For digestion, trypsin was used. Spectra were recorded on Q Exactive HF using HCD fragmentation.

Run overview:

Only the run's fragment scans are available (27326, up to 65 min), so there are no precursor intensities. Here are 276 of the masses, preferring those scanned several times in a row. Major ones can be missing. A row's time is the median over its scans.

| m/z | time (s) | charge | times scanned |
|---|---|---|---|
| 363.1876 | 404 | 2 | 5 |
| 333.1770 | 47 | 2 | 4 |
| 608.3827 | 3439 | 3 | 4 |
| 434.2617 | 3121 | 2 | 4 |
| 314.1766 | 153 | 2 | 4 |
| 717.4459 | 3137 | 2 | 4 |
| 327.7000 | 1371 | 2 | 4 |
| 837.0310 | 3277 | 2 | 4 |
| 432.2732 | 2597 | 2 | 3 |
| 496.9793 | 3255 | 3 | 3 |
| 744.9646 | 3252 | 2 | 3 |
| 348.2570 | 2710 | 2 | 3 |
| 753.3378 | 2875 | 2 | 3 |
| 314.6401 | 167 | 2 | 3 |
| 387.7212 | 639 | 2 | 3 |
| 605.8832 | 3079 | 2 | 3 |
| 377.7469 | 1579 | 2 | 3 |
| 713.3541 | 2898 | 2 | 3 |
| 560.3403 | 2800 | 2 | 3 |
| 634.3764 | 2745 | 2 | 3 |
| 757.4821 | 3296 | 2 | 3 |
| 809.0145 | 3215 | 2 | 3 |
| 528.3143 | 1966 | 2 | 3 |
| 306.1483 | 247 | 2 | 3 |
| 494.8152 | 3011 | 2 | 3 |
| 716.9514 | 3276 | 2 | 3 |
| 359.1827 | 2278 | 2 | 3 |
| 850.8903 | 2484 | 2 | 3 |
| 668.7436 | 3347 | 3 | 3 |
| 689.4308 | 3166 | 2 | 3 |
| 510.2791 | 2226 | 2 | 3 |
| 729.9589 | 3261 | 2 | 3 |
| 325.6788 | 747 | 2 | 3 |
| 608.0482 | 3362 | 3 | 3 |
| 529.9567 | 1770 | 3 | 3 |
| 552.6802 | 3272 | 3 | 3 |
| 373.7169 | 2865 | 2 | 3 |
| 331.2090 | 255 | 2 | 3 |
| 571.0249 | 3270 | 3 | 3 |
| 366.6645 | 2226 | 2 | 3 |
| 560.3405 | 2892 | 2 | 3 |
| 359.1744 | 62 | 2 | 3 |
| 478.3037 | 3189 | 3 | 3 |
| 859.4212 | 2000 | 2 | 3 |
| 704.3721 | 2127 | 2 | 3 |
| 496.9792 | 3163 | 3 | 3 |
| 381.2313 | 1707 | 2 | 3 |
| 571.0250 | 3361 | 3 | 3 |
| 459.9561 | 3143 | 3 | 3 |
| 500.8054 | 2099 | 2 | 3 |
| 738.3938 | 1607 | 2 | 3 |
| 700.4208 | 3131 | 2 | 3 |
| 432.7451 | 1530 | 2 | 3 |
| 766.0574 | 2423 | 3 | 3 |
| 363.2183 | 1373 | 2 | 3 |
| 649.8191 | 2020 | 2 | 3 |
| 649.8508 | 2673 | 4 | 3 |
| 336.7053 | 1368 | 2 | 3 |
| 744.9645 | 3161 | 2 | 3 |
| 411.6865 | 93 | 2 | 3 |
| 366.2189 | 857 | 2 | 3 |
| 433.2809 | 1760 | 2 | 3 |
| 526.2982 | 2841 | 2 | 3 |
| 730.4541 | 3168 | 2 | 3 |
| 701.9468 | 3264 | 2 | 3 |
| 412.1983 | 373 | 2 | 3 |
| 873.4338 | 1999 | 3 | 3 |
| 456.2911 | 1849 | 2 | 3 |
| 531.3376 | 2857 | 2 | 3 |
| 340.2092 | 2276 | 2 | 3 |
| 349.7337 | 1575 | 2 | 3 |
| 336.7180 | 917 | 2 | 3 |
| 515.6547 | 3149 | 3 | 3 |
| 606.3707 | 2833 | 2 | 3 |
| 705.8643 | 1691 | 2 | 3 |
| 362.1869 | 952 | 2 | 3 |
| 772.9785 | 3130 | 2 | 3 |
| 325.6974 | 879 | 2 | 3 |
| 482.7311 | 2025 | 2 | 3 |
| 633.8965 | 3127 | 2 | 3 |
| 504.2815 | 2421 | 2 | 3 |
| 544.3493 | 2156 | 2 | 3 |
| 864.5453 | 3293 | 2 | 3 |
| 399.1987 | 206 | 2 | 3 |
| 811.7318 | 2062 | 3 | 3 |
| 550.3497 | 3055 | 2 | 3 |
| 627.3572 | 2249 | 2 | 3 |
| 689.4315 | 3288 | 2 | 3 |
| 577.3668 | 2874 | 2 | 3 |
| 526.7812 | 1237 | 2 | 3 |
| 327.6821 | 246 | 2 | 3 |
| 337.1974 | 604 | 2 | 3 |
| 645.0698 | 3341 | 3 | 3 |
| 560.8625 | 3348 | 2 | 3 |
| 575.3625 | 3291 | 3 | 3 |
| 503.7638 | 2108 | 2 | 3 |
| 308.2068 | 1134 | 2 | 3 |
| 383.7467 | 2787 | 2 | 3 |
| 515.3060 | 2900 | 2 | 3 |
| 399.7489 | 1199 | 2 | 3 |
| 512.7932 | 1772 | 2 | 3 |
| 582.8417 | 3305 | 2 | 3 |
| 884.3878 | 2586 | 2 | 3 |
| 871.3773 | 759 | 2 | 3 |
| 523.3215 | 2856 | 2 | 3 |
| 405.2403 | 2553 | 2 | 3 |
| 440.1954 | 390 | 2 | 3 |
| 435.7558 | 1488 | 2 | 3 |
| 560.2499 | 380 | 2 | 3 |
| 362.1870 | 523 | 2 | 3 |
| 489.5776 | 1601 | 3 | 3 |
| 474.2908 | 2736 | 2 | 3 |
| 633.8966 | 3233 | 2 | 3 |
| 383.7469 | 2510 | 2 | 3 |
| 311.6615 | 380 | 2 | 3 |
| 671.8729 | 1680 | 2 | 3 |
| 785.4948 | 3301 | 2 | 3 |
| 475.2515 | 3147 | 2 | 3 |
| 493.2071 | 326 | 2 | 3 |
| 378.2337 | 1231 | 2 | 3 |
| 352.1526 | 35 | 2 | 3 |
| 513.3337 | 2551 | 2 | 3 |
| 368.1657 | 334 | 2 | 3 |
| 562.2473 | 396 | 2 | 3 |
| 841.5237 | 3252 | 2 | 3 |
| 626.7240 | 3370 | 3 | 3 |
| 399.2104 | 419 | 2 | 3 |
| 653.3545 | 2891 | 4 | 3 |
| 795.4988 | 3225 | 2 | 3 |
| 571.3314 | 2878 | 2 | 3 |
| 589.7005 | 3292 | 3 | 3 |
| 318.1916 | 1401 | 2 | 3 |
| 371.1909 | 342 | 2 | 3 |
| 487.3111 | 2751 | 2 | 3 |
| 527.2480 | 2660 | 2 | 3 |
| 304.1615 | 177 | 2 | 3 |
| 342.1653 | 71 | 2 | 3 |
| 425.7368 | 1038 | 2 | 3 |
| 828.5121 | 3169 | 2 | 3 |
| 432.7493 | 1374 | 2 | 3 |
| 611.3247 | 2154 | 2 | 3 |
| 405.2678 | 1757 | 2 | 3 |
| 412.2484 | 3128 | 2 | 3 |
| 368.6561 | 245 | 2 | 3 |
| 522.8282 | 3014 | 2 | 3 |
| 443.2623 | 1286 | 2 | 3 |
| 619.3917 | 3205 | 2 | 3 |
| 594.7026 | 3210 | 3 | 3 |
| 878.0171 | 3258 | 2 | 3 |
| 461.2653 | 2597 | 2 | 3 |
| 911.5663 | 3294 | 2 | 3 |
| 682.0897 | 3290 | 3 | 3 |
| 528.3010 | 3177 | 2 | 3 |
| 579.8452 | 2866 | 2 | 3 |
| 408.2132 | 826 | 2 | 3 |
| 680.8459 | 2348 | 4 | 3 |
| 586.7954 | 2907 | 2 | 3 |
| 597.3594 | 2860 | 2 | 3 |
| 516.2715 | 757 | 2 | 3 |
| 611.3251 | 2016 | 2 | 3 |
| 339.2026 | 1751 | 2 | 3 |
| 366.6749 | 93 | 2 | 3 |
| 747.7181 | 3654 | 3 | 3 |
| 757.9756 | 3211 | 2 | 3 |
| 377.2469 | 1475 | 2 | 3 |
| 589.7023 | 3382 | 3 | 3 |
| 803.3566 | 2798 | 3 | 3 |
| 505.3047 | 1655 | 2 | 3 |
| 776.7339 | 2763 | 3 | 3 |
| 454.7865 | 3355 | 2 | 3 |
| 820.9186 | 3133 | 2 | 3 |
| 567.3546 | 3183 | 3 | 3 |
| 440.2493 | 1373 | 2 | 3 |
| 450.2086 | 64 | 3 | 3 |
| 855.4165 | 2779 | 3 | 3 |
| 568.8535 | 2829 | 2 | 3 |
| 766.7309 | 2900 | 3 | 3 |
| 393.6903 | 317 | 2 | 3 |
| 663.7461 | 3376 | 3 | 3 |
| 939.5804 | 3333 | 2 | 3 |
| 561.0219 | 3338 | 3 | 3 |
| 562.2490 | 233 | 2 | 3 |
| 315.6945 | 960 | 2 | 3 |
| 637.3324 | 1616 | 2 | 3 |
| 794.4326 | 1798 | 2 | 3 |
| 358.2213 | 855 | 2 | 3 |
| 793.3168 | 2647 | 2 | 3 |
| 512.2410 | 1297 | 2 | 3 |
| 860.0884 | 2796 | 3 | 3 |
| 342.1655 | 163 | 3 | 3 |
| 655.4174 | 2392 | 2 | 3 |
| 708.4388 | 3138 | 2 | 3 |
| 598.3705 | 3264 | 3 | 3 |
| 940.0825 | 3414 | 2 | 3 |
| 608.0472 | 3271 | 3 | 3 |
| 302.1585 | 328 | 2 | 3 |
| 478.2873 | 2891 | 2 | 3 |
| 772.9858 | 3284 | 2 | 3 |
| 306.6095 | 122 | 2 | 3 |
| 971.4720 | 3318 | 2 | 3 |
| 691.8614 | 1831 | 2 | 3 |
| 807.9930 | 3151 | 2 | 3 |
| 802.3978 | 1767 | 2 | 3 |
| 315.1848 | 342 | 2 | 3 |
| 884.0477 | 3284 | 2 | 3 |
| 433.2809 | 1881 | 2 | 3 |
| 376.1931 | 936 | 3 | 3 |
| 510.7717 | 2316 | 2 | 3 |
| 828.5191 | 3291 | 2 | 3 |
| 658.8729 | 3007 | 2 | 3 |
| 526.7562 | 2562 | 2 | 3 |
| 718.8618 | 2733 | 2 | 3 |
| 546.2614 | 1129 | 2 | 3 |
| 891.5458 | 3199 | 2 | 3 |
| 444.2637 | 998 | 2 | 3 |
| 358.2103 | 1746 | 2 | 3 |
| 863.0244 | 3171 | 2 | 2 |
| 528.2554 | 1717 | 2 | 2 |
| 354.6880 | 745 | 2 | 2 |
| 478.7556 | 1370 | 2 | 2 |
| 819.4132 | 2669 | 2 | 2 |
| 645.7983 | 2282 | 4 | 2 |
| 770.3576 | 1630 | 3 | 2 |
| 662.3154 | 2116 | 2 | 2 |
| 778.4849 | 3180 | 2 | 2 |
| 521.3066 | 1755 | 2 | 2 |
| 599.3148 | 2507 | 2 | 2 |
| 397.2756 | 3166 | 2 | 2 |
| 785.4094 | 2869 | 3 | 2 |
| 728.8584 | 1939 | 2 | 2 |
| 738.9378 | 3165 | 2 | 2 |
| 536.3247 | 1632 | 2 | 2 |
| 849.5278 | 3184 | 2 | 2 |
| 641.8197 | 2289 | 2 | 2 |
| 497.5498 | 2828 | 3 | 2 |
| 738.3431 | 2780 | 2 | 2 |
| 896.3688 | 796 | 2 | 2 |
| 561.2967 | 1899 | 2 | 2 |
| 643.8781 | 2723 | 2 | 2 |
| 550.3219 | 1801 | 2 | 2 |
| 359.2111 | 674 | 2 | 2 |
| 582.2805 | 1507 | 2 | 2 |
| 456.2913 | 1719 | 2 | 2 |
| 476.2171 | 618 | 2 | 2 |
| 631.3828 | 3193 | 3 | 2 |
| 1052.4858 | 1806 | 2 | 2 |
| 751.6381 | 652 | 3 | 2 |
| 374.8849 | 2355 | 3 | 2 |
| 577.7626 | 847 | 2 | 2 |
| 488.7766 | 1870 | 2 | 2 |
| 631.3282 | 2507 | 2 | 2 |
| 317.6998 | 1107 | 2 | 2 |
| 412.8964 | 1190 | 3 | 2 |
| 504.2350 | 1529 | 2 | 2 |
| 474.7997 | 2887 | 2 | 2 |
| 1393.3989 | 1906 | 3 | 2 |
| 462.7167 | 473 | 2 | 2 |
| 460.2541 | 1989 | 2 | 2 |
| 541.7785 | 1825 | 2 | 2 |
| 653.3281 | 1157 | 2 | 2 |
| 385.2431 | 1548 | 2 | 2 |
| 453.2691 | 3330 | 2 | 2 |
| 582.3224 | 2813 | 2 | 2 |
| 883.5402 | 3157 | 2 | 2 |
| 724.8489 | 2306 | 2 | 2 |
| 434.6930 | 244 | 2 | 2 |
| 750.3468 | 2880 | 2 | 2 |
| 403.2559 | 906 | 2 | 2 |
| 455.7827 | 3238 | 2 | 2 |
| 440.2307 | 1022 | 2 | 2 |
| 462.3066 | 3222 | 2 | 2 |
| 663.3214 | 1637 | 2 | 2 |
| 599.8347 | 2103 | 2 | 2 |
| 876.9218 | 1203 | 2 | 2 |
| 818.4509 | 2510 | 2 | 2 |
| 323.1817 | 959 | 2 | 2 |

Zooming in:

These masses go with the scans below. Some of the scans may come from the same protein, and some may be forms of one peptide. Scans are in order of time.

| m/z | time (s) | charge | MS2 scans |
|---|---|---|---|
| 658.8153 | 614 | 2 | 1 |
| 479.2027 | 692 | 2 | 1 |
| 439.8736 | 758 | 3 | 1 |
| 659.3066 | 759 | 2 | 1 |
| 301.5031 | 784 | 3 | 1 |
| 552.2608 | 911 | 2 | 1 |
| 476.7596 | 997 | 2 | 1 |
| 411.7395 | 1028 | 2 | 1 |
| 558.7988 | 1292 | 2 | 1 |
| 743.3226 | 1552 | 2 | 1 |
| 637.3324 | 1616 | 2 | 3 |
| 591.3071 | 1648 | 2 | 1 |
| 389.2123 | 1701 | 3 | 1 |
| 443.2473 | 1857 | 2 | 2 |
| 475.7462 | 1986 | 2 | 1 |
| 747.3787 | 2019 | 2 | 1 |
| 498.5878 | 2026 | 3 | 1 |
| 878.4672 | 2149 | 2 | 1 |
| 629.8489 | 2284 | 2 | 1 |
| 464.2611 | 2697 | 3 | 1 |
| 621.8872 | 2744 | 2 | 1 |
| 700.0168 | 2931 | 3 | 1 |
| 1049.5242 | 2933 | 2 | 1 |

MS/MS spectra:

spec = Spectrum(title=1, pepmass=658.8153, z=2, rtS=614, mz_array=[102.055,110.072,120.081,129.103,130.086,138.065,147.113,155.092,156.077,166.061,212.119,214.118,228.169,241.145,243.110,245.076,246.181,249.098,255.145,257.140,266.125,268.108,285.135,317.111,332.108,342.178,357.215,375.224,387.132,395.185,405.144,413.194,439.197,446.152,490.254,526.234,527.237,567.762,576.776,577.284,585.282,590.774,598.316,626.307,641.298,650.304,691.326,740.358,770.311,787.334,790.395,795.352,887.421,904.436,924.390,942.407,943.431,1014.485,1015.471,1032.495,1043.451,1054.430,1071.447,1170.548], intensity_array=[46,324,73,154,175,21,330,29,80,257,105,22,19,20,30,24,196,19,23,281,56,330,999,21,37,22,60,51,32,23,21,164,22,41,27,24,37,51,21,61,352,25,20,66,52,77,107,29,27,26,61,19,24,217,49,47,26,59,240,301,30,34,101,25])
Sequences that fit:
- FHQNVNSDEVK: firm, 99%
Marked peaks:
immonium E	102.055
immonium H	110.072
immonium F	120.081
y1-H2O	129.103
y1-NH3	130.086
y1	147.113
internal NV	214.118
y2-H2O	228.169
internal QN	243.110
internal DE	245.076
y2	246.181
a2	257.140
internal HQ	266.125
b2	285.135
internal NSD	317.111
internal SDE	332.108
internal QNV	342.178
y3-H2O	357.215
y3	375.224
b3-H2O	395.185
b3	413.194
internal NSDE	446.152
y4	490.254
b4	527.237
y5	577.284
y10++	585.282
b5	626.307
precursor-NH3++	650.304
y6	691.326
y7	790.395
y8	904.436
b8-H2O	924.390
b8	942.407
y9-H2O	1014.485
y9-NH3	1015.471
y9	1032.495
a9	1043.451
b9-NH3	1054.430
b9	1071.447

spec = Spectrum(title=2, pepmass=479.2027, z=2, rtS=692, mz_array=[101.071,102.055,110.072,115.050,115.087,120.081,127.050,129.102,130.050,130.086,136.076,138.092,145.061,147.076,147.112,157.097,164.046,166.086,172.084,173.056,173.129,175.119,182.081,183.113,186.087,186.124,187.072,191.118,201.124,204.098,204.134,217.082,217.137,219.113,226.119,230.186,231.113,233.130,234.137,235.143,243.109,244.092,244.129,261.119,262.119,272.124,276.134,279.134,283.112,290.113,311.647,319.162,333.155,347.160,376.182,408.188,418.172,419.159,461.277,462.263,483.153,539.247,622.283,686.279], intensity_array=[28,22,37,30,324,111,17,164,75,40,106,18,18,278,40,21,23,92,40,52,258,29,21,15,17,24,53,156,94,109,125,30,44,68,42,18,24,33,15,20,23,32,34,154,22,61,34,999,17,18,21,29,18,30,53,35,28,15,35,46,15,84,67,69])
Sequences that fit:
- DGVM[+15.9949]YGDGK: firm, 99%
Marked peaks:
y1-H2O	129.102
y1-NH3	130.086
immonium Y	136.076
a2	145.061
y1	147.112
b2	173.056
y2-H2O	186.124
y2	204.134
a3	244.129
y5-H2O++	261.119
b3	272.124
y3	319.162
y4	376.182
b4	419.159
y5	539.247
y6-CH4SO	622.283
y6	686.279

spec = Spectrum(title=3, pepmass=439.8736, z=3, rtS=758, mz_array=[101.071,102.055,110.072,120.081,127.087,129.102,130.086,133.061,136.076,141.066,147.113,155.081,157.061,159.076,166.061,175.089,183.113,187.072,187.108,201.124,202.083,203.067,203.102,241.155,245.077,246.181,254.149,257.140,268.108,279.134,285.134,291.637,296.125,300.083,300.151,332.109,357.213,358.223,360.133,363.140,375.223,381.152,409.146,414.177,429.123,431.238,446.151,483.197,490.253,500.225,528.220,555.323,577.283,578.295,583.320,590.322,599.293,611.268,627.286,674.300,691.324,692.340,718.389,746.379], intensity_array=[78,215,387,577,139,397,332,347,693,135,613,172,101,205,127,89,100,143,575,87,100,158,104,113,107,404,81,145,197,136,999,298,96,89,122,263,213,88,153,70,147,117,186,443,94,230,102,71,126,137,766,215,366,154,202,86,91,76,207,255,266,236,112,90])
Compared with scan 1, this peptide measures about 0.98 Da heavier. Shared peaks include scan 1's b2, y1, y2, y3, y4, y5 and y6. Shifted by that mass: scan 1's b3 to 414.177, b4 to 528.220, b5 to 627.286.
Sequences that fit:
- FHQ[+0.9840]NVNSDEVK: fair, 70%
- FHQN[+0.9840]VNSDEVK: speculative, 30%
Same sequence; the site is what is uncertain.
Marked peaks for the first candidate:
immonium E	102.055
immonium H	110.072
immonium F	120.081
y1-H2O	129.102
y1-NH3	130.086
y1	147.113
internal NS	202.083
internal SD	203.067
internal DE	245.077
y2	246.181
a2	257.140
b2	285.134
internal SDE	332.109
y3-H2O	357.213
y3	375.223
internal HQ[+0.9840]N	381.152
b3	414.177
internal NSDE	446.151
y4	490.253
a4	500.225
b4	528.220
y5	577.283
a5	599.293
b5	627.286
y6-NH3	674.300
y6	691.324

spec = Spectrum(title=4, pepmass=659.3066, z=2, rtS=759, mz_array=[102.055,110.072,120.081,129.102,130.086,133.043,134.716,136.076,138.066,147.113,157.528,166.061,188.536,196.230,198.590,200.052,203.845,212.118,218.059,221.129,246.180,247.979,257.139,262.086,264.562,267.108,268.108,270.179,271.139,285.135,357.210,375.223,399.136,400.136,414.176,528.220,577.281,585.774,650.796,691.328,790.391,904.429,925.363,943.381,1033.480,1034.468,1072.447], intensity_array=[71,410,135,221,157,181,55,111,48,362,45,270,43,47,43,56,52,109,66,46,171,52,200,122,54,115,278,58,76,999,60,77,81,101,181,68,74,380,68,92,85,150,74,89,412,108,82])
Relative to scan 1, this peptide measures about 0.98 Da heavier. Shared peaks include that scan's b2, y1, y2, y3, y5, y6, y7 and y8. Moved by the same mass: scan 1's b3 to 414.176, b4 to 528.220, b8 to 943.381, b9 to 1072.447, y9 to 1033.480.
Sequences that fit:
- FHQ[+0.9840]NVNSDEVK: firm, 99%
Marked peaks:
immonium E	102.055
immonium H	110.072
immonium F	120.081
y1-H2O	129.102
y1-NH3	130.086
y1	147.113
y2	246.180
a2	257.139
internal HQ[+0.9840]	267.108
b2	285.135
y3-H2O	357.210
y3	375.223
b3	414.176
b4	528.220
y5	577.281
y10++	585.774
precursor-NH3++	650.796
y6	691.328
y7	790.391
y8	904.429
b8	943.381
y9	1033.480
b9	1072.447

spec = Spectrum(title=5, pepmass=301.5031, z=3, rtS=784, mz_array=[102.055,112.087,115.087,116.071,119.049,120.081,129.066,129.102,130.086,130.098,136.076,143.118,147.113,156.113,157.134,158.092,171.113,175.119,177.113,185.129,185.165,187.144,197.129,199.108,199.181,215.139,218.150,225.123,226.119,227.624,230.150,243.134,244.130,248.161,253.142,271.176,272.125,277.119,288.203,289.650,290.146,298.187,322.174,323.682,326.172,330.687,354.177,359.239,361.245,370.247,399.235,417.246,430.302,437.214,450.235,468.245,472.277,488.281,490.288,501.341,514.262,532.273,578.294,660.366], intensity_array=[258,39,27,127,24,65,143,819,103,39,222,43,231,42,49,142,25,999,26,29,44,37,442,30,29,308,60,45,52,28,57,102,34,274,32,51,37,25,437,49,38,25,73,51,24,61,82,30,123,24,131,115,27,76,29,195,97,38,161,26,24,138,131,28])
Sequences that fit:
- EIKDELR: firm, 98%
Marked peaks:
a1	102.055
immonium R-NH3	112.087
y1-NH3	158.092
y1	175.119
b3-H2O++	177.113
a2	215.139
b2-H2O	225.123
b2	243.134
internal KD	244.130
y2-NH3	271.176
y2	288.203
y5-NH3++	322.174
y5++	330.687
y3-H2O	399.235
y3	417.246
b4-H2O	468.245
y4-H2O	514.262
y4	532.273
y5	660.366

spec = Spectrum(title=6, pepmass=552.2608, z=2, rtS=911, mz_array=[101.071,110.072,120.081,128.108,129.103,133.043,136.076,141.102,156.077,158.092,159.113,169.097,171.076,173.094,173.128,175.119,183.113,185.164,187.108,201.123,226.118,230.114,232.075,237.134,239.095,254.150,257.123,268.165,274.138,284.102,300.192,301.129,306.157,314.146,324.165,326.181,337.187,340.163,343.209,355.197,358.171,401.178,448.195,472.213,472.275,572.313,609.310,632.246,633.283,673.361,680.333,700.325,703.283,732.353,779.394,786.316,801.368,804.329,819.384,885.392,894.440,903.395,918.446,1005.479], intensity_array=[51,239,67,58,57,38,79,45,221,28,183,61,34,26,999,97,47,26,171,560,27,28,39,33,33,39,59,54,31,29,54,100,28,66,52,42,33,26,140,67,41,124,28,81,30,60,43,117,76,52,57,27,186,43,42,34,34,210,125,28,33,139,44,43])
Sequences that fit:
- SIVTAC[+57.0215]ASGTH: firm, 99%
Marked peaks:
immonium H	110.072
immonium C(cam)	133.043
y1	156.077
internal TA	173.094
a2	173.128
b2-H2O	183.113
b2	201.123
internal AC[+57.0215]	232.075
y2	257.123
b3	300.192
y3	314.146
y4	401.178
y5	472.213
b5	472.275
y6	632.246
y7	703.283
y8-H2O	786.316
y8	804.329
y9-H2O	885.392
y9	903.395

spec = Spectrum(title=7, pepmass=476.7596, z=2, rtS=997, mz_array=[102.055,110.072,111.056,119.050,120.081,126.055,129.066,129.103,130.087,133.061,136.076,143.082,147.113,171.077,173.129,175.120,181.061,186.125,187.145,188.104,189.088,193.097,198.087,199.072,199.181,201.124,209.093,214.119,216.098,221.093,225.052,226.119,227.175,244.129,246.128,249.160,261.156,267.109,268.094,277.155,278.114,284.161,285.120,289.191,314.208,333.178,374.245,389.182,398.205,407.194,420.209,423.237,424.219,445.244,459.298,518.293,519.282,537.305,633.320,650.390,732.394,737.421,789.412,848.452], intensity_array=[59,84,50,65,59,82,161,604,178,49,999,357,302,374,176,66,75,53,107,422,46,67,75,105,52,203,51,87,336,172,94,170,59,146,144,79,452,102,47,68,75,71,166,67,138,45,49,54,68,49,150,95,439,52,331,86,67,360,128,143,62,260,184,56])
Sequences that fit:
- NTSIIYNK: firm, 99%
Marked peaks:
y1-H2O	129.103
y1-NH3	130.087
immonium Y	136.076
y1	147.113
internal TS-H2O	171.077
internal SI-CO	173.129
a2	188.104
internal TS	189.088
b2-H2O	198.087
b2-NH3	199.072
internal II-CO	199.181
internal SI	201.124
b2	216.098
internal II	227.175
y2-NH3	244.129
internal IY-CO	249.160
y2	261.156
internal IY	277.155
internal YN	278.114
b3-H2O	285.120
internal SII	314.208
b4-H2O	398.205
y3-NH3	407.194
y3	424.219
y4	537.305
y5	650.390
y6	737.421
Another precursor seems to contribute: YGVNVSADK (2+, m/z 476.74): b2 221.093, y3 333.178, y4 420.209, y5 519.282, y6 633.320, y7 732.394, y8 789.412

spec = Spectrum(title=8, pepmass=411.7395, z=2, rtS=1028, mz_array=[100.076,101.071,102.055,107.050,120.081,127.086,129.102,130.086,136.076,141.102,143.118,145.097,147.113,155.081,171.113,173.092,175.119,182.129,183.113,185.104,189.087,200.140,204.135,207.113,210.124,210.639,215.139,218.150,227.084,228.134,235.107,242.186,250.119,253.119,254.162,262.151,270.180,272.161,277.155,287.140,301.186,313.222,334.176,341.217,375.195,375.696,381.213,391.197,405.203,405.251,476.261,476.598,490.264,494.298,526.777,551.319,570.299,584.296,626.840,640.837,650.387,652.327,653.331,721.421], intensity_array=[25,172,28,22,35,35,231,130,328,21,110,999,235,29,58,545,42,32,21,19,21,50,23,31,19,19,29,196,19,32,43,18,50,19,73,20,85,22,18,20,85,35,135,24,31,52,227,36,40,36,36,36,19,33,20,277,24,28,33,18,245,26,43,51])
Sequences that fit:
- TAVGIYAK: firm, 99%
Marked peaks:
y1-H2O	129.102
y1-NH3	130.086
immonium Y	136.076
internal AV-CO	143.118
a2	145.097
y1	147.113
b2-H2O	155.081
internal AV	171.113
b2	173.092
y2-H2O	200.140
internal YA-CO	207.113
y2	218.150
internal AVG	228.134
internal YA	235.107
internal VGI	270.180
b3	272.161
internal IY	277.155
internal GIY	334.176
internal AVGI	341.217
y3	381.213
y4	494.298
y5	551.319
y6	650.387
y7	721.421

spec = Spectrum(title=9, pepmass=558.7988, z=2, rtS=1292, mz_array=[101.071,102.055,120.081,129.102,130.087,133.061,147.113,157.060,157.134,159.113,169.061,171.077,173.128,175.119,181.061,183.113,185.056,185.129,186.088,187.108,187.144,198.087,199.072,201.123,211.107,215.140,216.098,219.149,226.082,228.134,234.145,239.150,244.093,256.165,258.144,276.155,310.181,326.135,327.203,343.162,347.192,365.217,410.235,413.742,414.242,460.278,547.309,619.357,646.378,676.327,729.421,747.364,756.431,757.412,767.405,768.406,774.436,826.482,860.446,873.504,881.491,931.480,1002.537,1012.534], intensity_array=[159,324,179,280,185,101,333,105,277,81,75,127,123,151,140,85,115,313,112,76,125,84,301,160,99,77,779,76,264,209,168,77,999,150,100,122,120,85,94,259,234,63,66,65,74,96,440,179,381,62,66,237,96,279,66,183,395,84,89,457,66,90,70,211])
Sequences that fit:
- NEVQVSLAEK: firm, 99%
Marked peaks:
immonium Q	101.071
immonium E	102.055
y1-H2O	129.102
y1-NH3	130.087
y1	147.113
internal LA-CO	157.134
internal VS-CO	159.113
internal SL-CO	173.128
internal SL-H2O	183.113
internal LA	185.129
internal VS	187.108
internal SL	201.123
a2	216.098
b2-H2O	226.082
internal VQ	228.134
b2	244.093
y2-H2O	258.144
y2	276.155
b3-NH3	326.135
internal VQV	327.203
b3	343.162
y3	347.192
y4	460.278
y5	547.309
y6	646.378
y7-H2O	756.431
y7-NH3	757.412
y7	774.436
y8	873.504

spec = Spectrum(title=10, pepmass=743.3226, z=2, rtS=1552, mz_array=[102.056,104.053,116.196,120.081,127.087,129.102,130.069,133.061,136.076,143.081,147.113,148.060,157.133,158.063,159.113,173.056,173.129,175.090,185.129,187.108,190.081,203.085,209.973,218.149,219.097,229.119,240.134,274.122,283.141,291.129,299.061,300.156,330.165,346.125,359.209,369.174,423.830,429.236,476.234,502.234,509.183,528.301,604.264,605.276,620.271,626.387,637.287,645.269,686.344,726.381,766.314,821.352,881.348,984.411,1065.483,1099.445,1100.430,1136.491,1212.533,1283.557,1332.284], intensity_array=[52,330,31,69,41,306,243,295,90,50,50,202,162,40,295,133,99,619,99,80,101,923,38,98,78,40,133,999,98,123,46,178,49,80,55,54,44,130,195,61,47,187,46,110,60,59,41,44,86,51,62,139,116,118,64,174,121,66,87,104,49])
Sequences that fit:
- MAALDYSEEKEAE: firm, 99%
Marked peaks:
immonium E	102.056
immonium M	104.053
immonium Y	136.076
internal AA	143.081
y1	148.060
internal AL-CO	157.133
a2	175.090
internal AL	185.129
b2	203.085
y2	219.097
internal LD	229.119
b3	274.122
internal ALD	300.156
internal SEE	346.125
y4	476.234
b5	502.234
y5	605.276
y7	821.352
y8	984.411
y9	1099.445
y10	1212.533
y11	1283.557

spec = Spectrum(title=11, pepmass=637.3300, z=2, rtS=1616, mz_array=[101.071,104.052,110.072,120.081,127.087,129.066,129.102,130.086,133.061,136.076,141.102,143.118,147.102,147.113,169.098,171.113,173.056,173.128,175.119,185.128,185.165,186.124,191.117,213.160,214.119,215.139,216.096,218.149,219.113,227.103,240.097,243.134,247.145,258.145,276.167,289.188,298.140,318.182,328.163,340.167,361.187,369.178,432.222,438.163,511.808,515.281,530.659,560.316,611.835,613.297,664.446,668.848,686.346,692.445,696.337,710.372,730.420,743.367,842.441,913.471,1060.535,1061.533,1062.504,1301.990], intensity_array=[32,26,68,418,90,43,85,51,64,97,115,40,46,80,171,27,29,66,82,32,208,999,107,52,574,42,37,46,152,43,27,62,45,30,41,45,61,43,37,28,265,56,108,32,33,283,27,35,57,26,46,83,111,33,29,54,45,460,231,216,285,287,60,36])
Sequences that fit:
- NVFAVGGNPEAAK: firm, 99%
Marked peaks:
immonium F	120.081
y1-H2O	129.102
y1-NH3	130.086
internal AV-CO	143.118
y1	147.113
internal AV	171.113
a2	186.124
internal FA-CO	191.117
b2	214.119
y2	218.149
internal FA	219.113
internal PE	227.103
internal VF	247.145
y3	289.188
internal PEA	298.140
internal VFA	318.182
internal VGGN	328.163
b3	361.187
internal PEAA	369.178
b4	432.222
y5	515.281
y7	686.346
y8	743.367
y9	842.441
y10	913.471
y11	1060.535
y11 13C	1061.533

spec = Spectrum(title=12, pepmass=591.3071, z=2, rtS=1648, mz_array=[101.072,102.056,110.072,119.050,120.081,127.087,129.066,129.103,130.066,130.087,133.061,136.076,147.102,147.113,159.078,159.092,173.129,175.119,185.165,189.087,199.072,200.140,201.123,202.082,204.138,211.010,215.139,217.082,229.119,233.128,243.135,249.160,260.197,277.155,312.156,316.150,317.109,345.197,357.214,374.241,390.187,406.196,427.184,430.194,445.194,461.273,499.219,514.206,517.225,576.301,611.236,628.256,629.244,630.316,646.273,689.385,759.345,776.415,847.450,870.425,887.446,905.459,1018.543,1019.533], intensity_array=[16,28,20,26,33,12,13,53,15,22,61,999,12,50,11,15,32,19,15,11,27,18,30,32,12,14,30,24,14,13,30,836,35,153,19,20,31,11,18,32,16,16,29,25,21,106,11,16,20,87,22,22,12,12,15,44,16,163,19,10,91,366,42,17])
Sequences that fit:
- YIESLDSNIK: firm, 99%
Marked peaks:
immonium E	102.056
y1-H2O	129.103
y1-NH3	130.087
immonium Y	136.076
y1	147.113
internal SL-CO	173.129
internal ES-CO	189.087
internal ES-H2O	199.072
internal SL	201.123
internal SN	202.082
internal IE-CO	215.139
internal ES	217.082
internal LD	229.119
internal IE	243.135
a2	249.160
y2	260.197
b2	277.155
internal SLD	316.150
internal DSN	317.109
y6++	345.197
y3-NH3	357.214
y3	374.241
b3	406.196
internal LDSN	430.194
internal ESLD	445.194
y4	461.273
y5	576.301
y6	689.385
y7	776.415
y8-H2O	887.446
y8	905.459
y9	1018.543

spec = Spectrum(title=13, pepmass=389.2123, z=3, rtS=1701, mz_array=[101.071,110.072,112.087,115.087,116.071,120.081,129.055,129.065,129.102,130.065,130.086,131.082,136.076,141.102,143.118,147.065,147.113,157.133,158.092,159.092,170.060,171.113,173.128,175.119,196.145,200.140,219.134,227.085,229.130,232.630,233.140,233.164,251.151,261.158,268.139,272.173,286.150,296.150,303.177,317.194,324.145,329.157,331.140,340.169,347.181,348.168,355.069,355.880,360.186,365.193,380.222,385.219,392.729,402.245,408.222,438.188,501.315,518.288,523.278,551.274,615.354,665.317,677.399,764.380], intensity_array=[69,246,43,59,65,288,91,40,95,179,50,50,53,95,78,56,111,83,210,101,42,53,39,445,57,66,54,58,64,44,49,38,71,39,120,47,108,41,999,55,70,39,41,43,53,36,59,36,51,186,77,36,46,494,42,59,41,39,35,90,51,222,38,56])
Sequences that fit:
- NLHWNVVGAR: firm, 99%
Marked peaks:
internal GA-CO	101.071
immonium H	110.072
immonium R-NH3	112.087
internal GA	129.065
y1-NH3	158.092
immonium W	159.092
y1	175.119
a2	200.140
y2-NH3	229.130
internal LH	251.151
y3-NH3	286.150
internal HW-CO	296.150
y3	303.177
internal HW	324.145
b3-H2O	347.181
b3-NH3	348.168
b3	365.193
y4-NH3	385.219
y4	402.245
internal HWN	438.188
y5	501.315
a4	523.278
b4	551.274
y6	615.354
b5	665.317
b6	764.380

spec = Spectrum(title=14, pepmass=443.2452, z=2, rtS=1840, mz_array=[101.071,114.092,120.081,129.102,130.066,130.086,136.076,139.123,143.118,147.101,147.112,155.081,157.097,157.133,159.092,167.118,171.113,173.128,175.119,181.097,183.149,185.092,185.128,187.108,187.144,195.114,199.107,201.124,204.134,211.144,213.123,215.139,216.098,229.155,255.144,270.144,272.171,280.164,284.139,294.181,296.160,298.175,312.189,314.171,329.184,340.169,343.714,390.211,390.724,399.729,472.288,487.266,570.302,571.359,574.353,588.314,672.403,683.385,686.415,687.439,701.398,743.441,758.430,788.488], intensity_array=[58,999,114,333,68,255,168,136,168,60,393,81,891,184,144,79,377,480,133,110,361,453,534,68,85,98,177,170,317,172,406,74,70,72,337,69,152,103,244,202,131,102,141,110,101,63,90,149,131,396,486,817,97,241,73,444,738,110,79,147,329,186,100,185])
Sequences that fit:
- SPLTPWGK: firm, 99%
Marked peaks:
y1-H2O	129.102
y1-NH3	130.086
y1	147.112
a2	157.097
immonium W	159.092
b2	185.092
y2-NH3	187.108
y2	204.134
b3-H2O	280.164
internal PLT-H2O	294.181
b3	298.175
internal PLT	312.189
y3	390.211
y7-H2O++	390.724
y7++	399.729
y4	487.266
y5-H2O	570.302
y5	588.314
y6-H2O	683.385
y6	701.398

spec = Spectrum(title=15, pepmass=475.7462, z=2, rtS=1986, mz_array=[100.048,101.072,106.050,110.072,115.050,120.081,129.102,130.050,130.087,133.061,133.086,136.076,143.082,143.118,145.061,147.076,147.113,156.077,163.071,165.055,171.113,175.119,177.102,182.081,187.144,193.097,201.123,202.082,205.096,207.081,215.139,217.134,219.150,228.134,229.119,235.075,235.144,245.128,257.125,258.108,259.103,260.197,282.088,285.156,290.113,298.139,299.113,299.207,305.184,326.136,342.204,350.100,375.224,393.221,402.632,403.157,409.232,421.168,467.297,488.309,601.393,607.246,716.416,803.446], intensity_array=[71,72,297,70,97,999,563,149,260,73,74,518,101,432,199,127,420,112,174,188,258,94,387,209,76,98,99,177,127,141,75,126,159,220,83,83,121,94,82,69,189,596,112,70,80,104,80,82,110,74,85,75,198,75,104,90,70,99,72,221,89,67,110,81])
Sequences that fit:
- M[+15.9949]SDLLDLK: firm, 99%
Marked peaks:
y1-H2O	129.102
y1-NH3	130.087
y1	147.113
a2	207.081
b2	235.075
y2	260.197
internal DLL	342.204
b3	350.100
y3	375.224
y7-H2O++	393.221
y4	488.309
y5	601.393
y6	716.416
y7	803.446

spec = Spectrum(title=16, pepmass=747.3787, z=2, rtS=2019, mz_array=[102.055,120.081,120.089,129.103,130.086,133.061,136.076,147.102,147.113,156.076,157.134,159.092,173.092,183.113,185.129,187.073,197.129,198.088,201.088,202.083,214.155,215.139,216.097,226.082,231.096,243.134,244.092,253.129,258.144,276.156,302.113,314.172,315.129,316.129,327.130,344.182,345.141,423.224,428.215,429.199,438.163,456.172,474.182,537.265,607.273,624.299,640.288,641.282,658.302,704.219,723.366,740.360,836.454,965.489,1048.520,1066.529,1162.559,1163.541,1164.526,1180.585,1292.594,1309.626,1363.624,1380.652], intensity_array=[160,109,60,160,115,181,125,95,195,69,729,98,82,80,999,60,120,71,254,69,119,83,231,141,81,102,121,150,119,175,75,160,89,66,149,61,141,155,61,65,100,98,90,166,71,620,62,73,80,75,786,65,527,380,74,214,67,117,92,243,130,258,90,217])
Sequences that fit:
- IAENTEIVSNFEK: firm, 99%
Marked peaks:
immonium E	102.055
immonium F	120.081
y1-H2O	129.103
y1-NH3	130.086
y1	147.113
a2	157.134
internal AE-CO	173.092
b2	185.129
internal NT-H2O	198.088
internal AE	201.088
internal SN	202.083
internal EI-CO	215.139
internal NT	216.097
internal EN-H2O	226.082
internal TE	231.096
internal EI	243.134
internal EN	244.092
y2-H2O	258.144
y2	276.156
b3	314.172
internal AEN	315.129
internal ENT-H2O	327.130
internal TEI	344.182
internal ENT	345.141
y3	423.224
b4	428.215
internal ENTE	474.182
y4	537.265
y5-NH3	607.273
y5	624.299
b6-H2O	640.288
b6-NH3	641.282
b6	658.302
y6	723.366
y7	836.454
y8	965.489
y9-H2O	1048.520
y9	1066.529
y10	1180.585
y11-NH3	1292.594
y11	1309.626
y12-NH3	1363.624
y12	1380.652

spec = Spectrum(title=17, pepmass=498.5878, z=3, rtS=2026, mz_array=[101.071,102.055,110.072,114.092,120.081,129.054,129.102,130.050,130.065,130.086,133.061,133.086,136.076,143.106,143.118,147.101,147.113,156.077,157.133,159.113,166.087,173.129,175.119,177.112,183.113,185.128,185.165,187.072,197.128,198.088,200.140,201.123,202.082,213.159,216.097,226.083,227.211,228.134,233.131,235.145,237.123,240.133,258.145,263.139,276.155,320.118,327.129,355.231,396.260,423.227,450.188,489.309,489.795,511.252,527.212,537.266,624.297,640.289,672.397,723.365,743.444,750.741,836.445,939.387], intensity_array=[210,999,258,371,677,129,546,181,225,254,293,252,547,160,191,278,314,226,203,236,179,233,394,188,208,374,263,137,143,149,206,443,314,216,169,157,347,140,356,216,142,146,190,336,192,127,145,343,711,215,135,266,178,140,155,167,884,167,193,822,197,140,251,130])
Same neutral mass as scan 16, in a different charge state and at about the same time. The peaks in common include that scan's b2, y1, y2, y3, y4, y5, y6 and y7.
Sequences that fit:
- IAENTEIVSNFEK: firm, 99%
Marked peaks:
immonium E	102.055
immonium F	120.081
y1-H2O	129.102
y1-NH3	130.086
y1	147.113
a2	157.133
b2	185.128
y2-H2O	258.145
y2	276.155
y3	423.227
b5-H2O	511.252
y4	537.266
y5	624.297
b6-H2O	640.289
y6	723.365
y7	836.445

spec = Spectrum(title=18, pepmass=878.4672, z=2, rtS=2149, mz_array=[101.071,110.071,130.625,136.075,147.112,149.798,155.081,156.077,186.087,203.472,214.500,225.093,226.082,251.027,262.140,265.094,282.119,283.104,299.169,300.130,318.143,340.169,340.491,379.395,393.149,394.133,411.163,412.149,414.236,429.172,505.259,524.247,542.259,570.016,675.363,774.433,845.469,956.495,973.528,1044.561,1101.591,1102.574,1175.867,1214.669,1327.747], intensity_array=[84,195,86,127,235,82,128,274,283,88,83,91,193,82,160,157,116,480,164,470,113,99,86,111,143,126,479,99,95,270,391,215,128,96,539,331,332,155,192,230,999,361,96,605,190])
Sequences that fit:
- ENGQILGAQAVGISGVDK: firm, 99%
Marked peaks:
immonium Q	101.071
y1	147.112
internal GQ	186.087
b2-H2O	226.082
y2	262.140
b3-H2O	283.104
internal GQI	299.169
internal NGQ	300.130
b4-H2O	411.163
b4-NH3	412.149
y9-H2O++	414.236
b4	429.172
y5	505.259
b5-H2O	524.247
b5	542.259
y7	675.363
y8	774.433
y9	845.469
y10-NH3	956.495
y10	973.528
y11	1044.561
y12	1101.591
y13	1214.669
y14	1327.747

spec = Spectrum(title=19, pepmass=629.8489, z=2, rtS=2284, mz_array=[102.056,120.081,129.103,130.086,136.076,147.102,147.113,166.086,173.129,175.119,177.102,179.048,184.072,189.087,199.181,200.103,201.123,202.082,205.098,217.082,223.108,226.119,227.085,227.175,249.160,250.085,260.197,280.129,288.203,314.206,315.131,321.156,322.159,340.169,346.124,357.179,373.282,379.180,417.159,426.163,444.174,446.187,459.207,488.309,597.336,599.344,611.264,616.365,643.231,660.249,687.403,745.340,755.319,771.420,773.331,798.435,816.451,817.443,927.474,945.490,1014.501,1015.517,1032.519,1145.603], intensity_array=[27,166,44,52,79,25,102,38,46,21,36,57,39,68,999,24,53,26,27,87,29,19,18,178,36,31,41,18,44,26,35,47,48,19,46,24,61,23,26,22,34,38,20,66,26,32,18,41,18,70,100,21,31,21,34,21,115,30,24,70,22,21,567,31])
Sequences that fit:
- LISEEAQDLLK: firm, 99%
Marked peaks:
immonium E	102.056
y1-H2O	129.103
y1-NH3	130.086
y1	147.113
internal IS-CO	173.129
internal SE-CO	189.087
a2	199.181
internal AQ	200.103
internal IS	201.123
internal SE	217.082
b2	227.175
y2	260.197
b3	314.206
internal AQD	315.131
internal SEE	346.124
internal QDL	357.179
y3	373.282
internal SEEA	417.159
internal EAQD	444.174
internal ISEE	459.207
y4	488.309
y5-NH3	599.344
y5	616.365
y6	687.403
y7-H2O	798.435
y7	816.451
y8-H2O	927.474
y8	945.490
y9-H2O	1014.501
y9	1032.519
y10	1145.603

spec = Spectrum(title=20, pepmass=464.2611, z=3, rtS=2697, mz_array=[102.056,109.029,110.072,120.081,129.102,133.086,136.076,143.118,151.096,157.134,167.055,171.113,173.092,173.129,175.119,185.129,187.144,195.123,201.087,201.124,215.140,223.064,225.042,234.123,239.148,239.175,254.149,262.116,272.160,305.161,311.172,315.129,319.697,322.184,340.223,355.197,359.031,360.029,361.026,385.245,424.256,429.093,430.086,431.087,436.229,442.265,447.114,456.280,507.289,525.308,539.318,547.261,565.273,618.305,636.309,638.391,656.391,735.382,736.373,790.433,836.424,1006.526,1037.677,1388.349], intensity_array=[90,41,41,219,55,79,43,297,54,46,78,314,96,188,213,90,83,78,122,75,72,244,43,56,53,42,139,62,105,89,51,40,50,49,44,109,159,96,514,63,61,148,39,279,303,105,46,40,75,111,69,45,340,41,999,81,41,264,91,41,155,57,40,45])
Sequences that fit:
- VALTGLTVAENFR: firm, 98%
Marked peaks:
immonium E	102.056
immonium F	120.081
a2	143.118
internal AL-CO	157.134
b2	171.113
internal AE-CO	173.092
internal TV-CO	173.129
y1	175.119
internal AL	185.129
internal LT-CO	187.144
internal AE	201.087
internal TV	201.124
internal LT	215.140
internal NF-CO	234.123
internal LTG-H2O	254.149
internal NF	262.116
internal LTG	272.160
y2-NH3	305.161
internal AEN	315.129
y2	322.184
b4	385.245
b5-H2O	424.256
y3	436.229
b5	442.265
y4-H2O	547.261
y4	565.273
y5-H2O	618.305
y5	636.309
b7-H2O	638.391
b7	656.391
y6	735.382
y7	836.424
y9	1006.526

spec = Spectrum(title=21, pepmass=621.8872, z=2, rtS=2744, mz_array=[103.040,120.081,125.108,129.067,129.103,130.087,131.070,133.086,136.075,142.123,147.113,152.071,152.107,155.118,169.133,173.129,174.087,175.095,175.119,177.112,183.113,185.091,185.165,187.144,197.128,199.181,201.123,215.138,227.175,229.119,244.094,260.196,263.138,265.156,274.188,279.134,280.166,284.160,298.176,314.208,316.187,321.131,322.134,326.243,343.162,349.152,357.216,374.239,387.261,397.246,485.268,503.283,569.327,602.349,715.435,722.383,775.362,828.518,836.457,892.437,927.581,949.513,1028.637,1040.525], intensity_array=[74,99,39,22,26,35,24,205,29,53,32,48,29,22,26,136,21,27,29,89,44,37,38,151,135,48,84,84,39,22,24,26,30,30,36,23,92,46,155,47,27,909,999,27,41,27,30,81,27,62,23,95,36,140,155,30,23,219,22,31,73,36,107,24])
Sequences that fit:
- LTTVLLVENLK: firm, 99%
Marked peaks:
y1-H2O	129.103
y1-NH3	130.087
y1	147.113
a2	187.144
b2-H2O	197.128
b2	215.138
y2	260.196
b3-H2O	298.176
internal TVL	314.208
b3	316.187
internal VLL	326.243
internal VEN	343.162
y3-NH3	357.216
y3	374.239
b4-H2O	397.246
y4-H2O	485.268
y4	503.283
y5	602.349
y6	715.435
y7	828.518
y8	927.581
y9	1028.637

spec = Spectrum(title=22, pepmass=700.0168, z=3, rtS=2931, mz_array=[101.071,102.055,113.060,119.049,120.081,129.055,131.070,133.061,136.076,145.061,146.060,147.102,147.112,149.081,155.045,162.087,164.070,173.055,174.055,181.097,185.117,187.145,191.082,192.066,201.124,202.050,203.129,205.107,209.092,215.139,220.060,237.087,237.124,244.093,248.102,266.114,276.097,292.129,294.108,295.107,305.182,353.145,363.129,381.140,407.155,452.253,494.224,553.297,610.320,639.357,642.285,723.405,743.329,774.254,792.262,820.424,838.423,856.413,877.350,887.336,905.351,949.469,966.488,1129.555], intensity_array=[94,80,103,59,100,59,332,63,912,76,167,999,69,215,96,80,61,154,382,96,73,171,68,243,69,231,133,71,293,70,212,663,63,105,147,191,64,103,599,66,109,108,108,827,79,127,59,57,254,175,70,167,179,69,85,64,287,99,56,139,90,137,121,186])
Sequences that fit:
- TLGNNQDIIYQDLGTFGTK: firm, 99%
Marked peaks:
immonium Q	101.071
immonium F	120.081
immonium Y	136.076
y1	147.112
a2	187.145
b2	215.139
y3	305.182
internal YQD	407.155
y4	452.253
y5	553.297
y6	610.320
y7	723.405
b7	743.329
y8-H2O	820.424
y8	838.423
b8	856.413
y9-NH3	949.469
y9	966.488
y10	1129.555

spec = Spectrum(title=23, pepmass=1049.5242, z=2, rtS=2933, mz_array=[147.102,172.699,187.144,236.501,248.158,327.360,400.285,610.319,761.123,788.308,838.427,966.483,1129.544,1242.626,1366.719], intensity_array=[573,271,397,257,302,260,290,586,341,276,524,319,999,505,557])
The same neutral mass as scan 22, at another charge and at about the same time. Shared peaks include scan 22's y6, y8, y9 and y10.
Sequences that fit:
- TLGNNQDIIYQDLGTFGTK: good, 90%
Marked peaks:
a2	187.144
y2	248.158
y6	610.319
y8	838.427
y9	966.483
y10	1129.544
y11	1242.626

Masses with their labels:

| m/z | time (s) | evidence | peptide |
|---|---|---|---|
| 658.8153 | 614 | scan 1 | FHQNVNSDEVK |
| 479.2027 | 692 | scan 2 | DGVM[+15.9949]YGDGK |
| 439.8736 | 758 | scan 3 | FHQ[+0.9840]NVNSDEVK (site uncertain) |
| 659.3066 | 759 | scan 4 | FHQ[+0.9840]NVNSDEVK |
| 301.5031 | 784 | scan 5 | EIKDELR |
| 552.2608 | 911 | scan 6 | SIVTAC[+57.0215]ASGTH |
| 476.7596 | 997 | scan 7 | NTSIIYNK |
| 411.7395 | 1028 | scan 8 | TAVGIYAK |
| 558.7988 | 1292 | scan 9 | NEVQVSLAEK |
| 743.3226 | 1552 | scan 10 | MAALDYSEEKEAE |
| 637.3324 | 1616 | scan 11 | NVFAVGGNPEAAK |
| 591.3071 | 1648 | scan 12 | YIESLDSNIK |
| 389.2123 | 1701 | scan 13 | NLHWNVVGAR |
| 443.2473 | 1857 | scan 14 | SPLTPWGK |
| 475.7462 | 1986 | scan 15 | M[+15.9949]SDLLDLK |
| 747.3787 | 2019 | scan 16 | IAENTEIVSNFEK |
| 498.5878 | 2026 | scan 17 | IAENTEIVSNFEK |
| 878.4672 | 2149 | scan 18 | ENGQILGAQAVGISGVDK |
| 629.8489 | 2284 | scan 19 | LISEEAQDLLK |
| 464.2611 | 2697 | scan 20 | VALTGLTVAENFR |
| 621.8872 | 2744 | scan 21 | LTTVLLVENLK |
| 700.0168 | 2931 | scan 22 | TLGNNQDIIYQDLGTFGTK |
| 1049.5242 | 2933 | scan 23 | TLGNNQDIIYQDLGTFGTK |